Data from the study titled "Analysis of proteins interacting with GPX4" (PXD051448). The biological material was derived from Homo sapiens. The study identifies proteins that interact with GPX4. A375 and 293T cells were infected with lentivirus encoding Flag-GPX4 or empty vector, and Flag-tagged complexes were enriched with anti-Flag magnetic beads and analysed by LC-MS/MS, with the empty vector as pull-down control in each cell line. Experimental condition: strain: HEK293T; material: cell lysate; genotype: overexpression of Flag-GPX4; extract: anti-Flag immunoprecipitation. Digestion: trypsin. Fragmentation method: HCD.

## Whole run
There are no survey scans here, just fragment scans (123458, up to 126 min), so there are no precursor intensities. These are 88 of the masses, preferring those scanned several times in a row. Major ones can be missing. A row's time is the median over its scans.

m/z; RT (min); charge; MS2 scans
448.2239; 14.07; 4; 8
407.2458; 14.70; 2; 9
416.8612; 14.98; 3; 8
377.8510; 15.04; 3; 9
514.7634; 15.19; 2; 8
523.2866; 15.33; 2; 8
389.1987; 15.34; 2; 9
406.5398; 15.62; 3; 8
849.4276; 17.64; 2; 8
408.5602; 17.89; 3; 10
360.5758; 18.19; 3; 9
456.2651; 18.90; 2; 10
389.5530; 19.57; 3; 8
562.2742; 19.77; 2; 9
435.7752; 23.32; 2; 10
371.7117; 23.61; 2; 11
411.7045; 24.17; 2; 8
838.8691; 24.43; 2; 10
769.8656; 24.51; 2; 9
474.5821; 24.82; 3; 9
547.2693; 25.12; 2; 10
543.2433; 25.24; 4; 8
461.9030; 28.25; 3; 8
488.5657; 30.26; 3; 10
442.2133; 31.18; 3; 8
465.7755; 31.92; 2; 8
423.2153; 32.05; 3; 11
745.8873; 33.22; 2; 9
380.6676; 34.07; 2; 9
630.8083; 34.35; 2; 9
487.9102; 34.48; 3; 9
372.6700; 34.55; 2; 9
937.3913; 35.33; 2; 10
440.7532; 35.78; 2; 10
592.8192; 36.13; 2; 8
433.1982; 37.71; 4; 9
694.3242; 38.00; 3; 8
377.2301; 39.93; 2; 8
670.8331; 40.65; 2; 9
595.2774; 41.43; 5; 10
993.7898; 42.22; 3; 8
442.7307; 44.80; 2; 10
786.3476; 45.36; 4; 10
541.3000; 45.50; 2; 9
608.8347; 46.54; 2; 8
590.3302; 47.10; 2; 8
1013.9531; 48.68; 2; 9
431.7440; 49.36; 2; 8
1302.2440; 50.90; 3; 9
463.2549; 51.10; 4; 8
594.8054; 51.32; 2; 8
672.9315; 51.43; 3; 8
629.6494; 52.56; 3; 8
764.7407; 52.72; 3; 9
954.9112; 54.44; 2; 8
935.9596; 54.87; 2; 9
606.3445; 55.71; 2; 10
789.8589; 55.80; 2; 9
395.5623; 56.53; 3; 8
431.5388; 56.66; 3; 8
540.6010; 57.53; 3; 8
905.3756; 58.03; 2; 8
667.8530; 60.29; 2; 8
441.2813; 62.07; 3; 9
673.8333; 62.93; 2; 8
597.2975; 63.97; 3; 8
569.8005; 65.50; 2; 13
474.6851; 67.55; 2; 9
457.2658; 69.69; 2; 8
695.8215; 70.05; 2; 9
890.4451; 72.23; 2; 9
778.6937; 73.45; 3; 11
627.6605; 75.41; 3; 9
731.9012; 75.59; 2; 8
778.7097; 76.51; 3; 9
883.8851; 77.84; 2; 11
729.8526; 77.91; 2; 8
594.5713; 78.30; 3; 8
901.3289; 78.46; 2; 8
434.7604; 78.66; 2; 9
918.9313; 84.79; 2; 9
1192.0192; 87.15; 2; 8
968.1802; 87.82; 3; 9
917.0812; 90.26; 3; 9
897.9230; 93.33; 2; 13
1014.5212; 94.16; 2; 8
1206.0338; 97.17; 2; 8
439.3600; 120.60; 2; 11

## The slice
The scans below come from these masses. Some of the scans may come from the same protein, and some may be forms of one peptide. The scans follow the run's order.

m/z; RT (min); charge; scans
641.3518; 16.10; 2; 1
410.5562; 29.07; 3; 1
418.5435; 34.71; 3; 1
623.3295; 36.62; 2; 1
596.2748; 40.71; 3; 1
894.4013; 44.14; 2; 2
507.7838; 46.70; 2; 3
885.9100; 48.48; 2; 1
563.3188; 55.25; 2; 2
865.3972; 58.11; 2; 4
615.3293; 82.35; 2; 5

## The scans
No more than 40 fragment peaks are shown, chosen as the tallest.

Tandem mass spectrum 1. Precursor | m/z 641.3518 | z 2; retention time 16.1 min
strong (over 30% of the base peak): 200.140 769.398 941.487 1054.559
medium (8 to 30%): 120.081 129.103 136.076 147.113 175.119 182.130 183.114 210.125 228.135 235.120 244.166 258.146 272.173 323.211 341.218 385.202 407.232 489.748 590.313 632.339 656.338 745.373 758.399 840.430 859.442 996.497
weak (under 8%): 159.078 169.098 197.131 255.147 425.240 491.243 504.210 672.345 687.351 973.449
Candidate: QVLTAPGSAGQPR - 99%
Fragment matches: int SA (159.078), int AP (169.098), y1 (175.119), a2 (200.140), b2-H2O (210.125), b2 (228.135), y2-NH3 (255.147), y2 (272.173), b3-H2O (323.211), b3 (341.218), y8^2+ (385.202), b4-NH3 (425.240), p-H2O^2+ (632.339), y7 (672.345), y8 (769.398), y9 (840.430), y10 (941.487), y11 (1054.559)

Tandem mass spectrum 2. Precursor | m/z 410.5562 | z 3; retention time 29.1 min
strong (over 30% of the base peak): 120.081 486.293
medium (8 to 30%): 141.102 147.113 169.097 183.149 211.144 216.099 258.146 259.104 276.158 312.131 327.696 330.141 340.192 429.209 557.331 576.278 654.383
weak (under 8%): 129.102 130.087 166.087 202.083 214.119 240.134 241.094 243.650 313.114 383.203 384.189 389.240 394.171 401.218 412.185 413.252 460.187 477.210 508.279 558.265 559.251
Candidate: VNSGAFPAPIEK - 99%
Fragment matches: immonium F (120.081), y1-H2O (129.102), y1-NH3 (130.087), int PA-CO (141.102), y1 (147.113), int PA (169.097), int PI-CO (183.149), int NS (202.083), int PI (211.144), b2 (214.119), int SGA (216.099), int NSG-H2O (241.094), y4^2+ (243.650), y2-H2O (258.146), int NSG (259.104), y2 (276.158), y6^2+ (327.696), int NSGA (330.141), y3 (389.240), b5-NH3 (412.185), b5 (429.209), y4 (486.293), int PAPIE (508.279), y5 (557.331), b6-H2O (558.265), b6-NH3 (559.251), b6 (576.278), y6 (654.383)

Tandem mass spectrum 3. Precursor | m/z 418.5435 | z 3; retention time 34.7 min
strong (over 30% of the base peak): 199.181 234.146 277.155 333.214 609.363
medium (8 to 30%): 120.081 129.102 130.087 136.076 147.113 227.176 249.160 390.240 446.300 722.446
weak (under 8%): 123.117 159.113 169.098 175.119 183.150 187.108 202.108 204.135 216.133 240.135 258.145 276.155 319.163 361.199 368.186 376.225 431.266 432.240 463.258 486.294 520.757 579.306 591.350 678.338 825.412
Candidate: none found

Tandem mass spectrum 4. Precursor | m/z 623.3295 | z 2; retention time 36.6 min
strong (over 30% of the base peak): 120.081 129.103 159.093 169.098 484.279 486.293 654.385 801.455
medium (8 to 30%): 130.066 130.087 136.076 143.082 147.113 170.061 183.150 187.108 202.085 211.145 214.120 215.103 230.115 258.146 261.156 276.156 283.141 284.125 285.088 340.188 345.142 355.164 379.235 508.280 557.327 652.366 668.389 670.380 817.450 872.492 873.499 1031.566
Candidate: none found

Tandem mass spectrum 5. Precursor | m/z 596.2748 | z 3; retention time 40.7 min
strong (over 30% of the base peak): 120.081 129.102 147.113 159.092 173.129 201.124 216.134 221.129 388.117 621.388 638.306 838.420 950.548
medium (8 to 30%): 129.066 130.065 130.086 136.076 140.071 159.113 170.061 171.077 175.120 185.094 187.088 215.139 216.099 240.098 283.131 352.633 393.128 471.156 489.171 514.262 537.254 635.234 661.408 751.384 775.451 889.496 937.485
Candidate: EEM[Oxidation]TQSQVSITC[Carbamidomethyl]MVK - 99%
Fragment matches: y1-H2O (129.102), y1-NH3 (130.086), y1 (147.113), b3-H2O (388.117), int TC[Carbamidomethyl]M (393.128), b4-H2O (489.171), y4 (537.254), b5 (635.234), y5 (638.306), y6 (751.384), y7 (838.420), y8 (937.485)

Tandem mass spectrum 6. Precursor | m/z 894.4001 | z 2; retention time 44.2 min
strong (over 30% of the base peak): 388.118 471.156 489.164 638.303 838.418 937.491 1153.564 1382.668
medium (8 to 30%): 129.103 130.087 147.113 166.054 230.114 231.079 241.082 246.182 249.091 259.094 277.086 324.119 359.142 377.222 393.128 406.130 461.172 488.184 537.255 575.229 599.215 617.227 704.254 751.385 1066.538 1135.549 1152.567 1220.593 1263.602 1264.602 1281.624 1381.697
Against scan 5, this peptide measures about 0.98 Da heavier. Shared peaks include scan 5's y1, y4, y5, y6, y7 and y8.
Candidate: EEM[Oxidation]TQSQ[Deamidated]VSITC[Carbamidomethyl]MVK - 99%
Fragment matches: y1-H2O (129.103), y1-NH3 (130.087), y1 (147.113), int TQ (230.114), int M[Oxidation]T-H2O (231.079), b2-H2O (241.082), y2 (246.182), int M[Oxidation]T (249.091), b2 (259.094), int EM[Oxidation] (277.086), y3 (377.222), b3-H2O (388.118), int TC[Carbamidomethyl]M (393.128), b3 (406.130), b4-H2O (489.164), y4 (537.255), b5-H2O (617.227), y5 (638.303), b6-H2O (704.254), y6 (751.385), y7 (838.418), y8 (937.491), y9 (1066.538), y10-H2O (1135.549), y10 (1153.564), y11-H2O (1263.602), y11-NH3 (1264.602), y11 (1281.624), y12 (1382.668)

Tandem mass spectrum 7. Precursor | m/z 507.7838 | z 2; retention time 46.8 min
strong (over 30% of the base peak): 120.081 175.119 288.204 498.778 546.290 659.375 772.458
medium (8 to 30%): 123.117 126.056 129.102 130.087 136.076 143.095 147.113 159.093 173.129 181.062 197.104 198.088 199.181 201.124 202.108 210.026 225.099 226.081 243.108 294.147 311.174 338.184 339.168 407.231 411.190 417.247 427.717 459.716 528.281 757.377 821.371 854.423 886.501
Candidate: QNLIEELR - 99%
Fragment matches: y1 (175.119), b2-H2O (225.099), b2-NH3 (226.081), b2 (243.108), y2 (288.204), b3-H2O (338.184), b3-NH3 (339.168), y3 (417.247), p-H2O^2+ (498.778), y4-H2O (528.281), y4 (546.290), y5 (659.375), y6 (772.458), y7 (886.501)

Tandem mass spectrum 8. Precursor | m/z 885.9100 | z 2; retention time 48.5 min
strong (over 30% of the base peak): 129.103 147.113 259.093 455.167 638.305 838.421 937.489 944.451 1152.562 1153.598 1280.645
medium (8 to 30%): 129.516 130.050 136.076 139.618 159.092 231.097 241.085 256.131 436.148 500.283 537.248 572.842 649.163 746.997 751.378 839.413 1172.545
Against scan 5, the neutral mass is about 16.00 Da lighter. Recurring here: scan 5's y1, y4, y5, y6, y7 and y8.
Candidate: EEMTQSQVSITC[Carbamidomethyl]MVK - 99%
Fragment matches: y1-H2O (129.103), y1 (147.113), a2 (231.097), b2-H2O (241.085), b2 (259.093), y4 (537.248), y5 (638.305), y6 (751.378), y7 (838.421), y8 (937.489), y10 (1152.562), y11 (1280.645)

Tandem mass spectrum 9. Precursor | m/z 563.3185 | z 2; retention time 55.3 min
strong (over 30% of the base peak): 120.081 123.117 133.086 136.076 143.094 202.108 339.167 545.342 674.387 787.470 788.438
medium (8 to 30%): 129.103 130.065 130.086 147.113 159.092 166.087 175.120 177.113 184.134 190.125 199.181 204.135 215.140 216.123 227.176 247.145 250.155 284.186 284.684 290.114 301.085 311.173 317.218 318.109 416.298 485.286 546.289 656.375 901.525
Candidate: QN[Ammonia-loss]LIEELRK - 45%; or Q[Ammonia-loss]NLIEELRK - 25%
Fragment matches (first sequence): y1-H2O (129.103), y1-NH3 (130.086), y1 (147.113), a3 (311.173), b3 (339.167), y3 (416.298), y4 (545.342), y5-H2O (656.375), y5 (674.387), y6 (787.470)

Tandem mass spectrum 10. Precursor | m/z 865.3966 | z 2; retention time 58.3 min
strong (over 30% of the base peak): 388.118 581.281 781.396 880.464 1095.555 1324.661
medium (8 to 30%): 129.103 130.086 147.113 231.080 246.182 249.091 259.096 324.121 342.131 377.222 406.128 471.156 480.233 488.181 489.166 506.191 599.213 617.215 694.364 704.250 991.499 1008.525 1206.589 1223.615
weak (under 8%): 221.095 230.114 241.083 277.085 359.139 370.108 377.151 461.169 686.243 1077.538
Compared with scan 5, this peptide measures about 57.02 Da lighter. The peaks in common include that scan's y1. Shifted by that mass: that scan's y4 to 480.233, y5 to 581.281, y6 to 694.364, y7 to 781.396, y8 to 880.464.
Candidate: EEM[Oxidation]TQSQVSITCMVK - 99%
Fragment matches: y1-H2O (129.103), y1-NH3 (130.086), y1 (147.113), int M[Oxidation]T-CO (221.095), int TQ (230.114), int M[Oxidation]T-H2O (231.080), b2-H2O (241.083), y2 (246.182), int M[Oxidation]T (249.091), b2 (259.096), int EM[Oxidation] (277.085), b3-CH4SO (342.131), int M[Oxidation]TQ-H2O (359.139), int M[Oxidation]TQ (377.151), y3 (377.222), b3-H2O (388.118), b3 (406.128), y4 (480.233), b4-H2O (489.166), int EM[Oxidation]TQ (506.191), y5 (581.281), y6 (694.364), b6-H2O (704.250), y7 (781.396), y8 (880.464), y9-NH3 (991.499), y9 (1008.525), y10-H2O (1077.538), y10 (1095.555), y11-NH3 (1206.589), y11 (1223.615), y12 (1324.661)

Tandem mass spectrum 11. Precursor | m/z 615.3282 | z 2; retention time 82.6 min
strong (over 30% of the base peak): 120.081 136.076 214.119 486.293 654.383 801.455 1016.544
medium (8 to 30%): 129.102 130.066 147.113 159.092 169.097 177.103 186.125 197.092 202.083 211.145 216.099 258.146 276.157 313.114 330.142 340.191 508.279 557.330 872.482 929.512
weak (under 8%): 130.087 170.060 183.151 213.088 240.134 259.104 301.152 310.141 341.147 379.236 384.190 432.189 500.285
The same neutral mass as scan 2, in a different charge state, but 54 min later. Shared peaks include scan 2's b2, y1, y2, y4, y5 and y6.
Candidate: VNSGAFPAPIEK - 90%
Fragment matches: immonium F (120.081), y1-H2O (129.102), y1-NH3 (130.087), y1 (147.113), int PA (169.097), int PI-CO (183.151), a2 (186.125), b2-NH3 (197.092), int NS (202.083), int PI (211.145), b2 (214.119), int SGA (216.099), y2-H2O (258.146), int NSG (259.104), y2 (276.157), b3 (301.152), int NSGA (330.142), b4-NH3 (341.147), int PAPI (379.236), y4 (486.293), int PAPIE (508.279), y5 (557.330), y6 (654.383), y7 (801.455), y8 (872.482), y9 (929.512), y10 (1016.544)

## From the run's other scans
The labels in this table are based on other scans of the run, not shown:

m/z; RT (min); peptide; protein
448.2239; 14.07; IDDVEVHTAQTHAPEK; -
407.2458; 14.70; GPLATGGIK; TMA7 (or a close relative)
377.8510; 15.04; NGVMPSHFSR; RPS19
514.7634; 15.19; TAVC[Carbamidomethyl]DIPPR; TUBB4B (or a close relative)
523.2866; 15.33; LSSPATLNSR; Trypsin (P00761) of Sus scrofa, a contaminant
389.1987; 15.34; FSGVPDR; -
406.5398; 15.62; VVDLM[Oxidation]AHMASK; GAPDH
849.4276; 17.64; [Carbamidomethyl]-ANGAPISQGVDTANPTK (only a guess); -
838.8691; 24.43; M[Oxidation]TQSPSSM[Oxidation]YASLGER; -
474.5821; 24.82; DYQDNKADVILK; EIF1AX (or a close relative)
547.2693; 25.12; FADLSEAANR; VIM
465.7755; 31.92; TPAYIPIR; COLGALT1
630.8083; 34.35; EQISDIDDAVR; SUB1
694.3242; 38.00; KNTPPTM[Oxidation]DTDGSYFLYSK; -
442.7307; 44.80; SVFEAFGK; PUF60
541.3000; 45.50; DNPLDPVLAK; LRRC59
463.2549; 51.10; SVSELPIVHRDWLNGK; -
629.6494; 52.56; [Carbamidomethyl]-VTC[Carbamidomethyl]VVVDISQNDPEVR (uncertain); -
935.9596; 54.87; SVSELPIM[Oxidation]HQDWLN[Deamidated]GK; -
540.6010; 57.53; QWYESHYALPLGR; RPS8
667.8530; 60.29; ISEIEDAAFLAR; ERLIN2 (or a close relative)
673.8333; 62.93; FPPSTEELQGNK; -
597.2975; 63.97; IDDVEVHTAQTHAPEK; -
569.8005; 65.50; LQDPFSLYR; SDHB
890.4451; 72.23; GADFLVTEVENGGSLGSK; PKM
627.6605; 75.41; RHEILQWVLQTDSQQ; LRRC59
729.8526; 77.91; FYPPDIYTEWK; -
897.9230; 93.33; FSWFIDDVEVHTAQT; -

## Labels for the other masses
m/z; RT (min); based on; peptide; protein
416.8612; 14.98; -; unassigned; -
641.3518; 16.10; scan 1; QVLTAPGSAGQPR; KLHDC4
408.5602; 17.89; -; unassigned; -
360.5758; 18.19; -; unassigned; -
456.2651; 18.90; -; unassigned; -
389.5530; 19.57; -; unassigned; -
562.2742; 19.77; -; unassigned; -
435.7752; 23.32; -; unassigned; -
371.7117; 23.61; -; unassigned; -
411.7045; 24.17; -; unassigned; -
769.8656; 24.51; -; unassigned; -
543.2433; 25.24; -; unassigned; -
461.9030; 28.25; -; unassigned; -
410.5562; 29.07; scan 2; VNSGAFPAPIEK; -
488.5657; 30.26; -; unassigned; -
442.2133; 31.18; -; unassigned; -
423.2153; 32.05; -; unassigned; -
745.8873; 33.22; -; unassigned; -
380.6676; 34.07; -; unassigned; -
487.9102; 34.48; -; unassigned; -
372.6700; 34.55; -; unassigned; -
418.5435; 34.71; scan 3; unassigned; -
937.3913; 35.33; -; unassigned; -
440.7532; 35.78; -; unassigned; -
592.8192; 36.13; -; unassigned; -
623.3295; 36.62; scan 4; unassigned; -
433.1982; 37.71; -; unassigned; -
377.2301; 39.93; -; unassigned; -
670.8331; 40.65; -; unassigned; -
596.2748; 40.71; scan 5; EEM[Oxidation]TQSQVSITC[Carbamidomethyl]MVK; -
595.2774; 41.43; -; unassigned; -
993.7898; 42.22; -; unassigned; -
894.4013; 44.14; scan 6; EEM[Oxidation]TQSQ[Deamidated]VSITC[Carbamidomethyl]MVK; -
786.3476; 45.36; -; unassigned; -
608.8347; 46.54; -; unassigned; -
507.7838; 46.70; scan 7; QNLIEELR; MRTO4
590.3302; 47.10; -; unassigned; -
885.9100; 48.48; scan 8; EEMTQSQVSITC[Carbamidomethyl]MVK; -
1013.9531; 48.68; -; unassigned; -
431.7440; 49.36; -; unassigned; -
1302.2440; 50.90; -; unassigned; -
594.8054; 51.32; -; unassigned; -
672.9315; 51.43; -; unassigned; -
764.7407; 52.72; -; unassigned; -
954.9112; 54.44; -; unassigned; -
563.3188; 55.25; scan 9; QN[Ammonia-loss]LIEELRK (only a guess); MRTO4, if the peptide is right
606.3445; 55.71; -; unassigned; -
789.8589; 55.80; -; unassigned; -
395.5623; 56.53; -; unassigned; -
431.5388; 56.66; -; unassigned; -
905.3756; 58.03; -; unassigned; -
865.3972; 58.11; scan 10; EEM[Oxidation]TQSQVSITCMVK; -
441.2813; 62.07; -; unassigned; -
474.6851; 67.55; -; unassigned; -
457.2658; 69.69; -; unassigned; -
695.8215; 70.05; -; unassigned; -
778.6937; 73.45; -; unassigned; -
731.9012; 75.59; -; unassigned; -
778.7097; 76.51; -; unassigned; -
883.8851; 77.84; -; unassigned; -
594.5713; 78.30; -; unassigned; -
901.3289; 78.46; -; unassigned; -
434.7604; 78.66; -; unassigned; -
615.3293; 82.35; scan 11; VNSGAFPAPIEK; -
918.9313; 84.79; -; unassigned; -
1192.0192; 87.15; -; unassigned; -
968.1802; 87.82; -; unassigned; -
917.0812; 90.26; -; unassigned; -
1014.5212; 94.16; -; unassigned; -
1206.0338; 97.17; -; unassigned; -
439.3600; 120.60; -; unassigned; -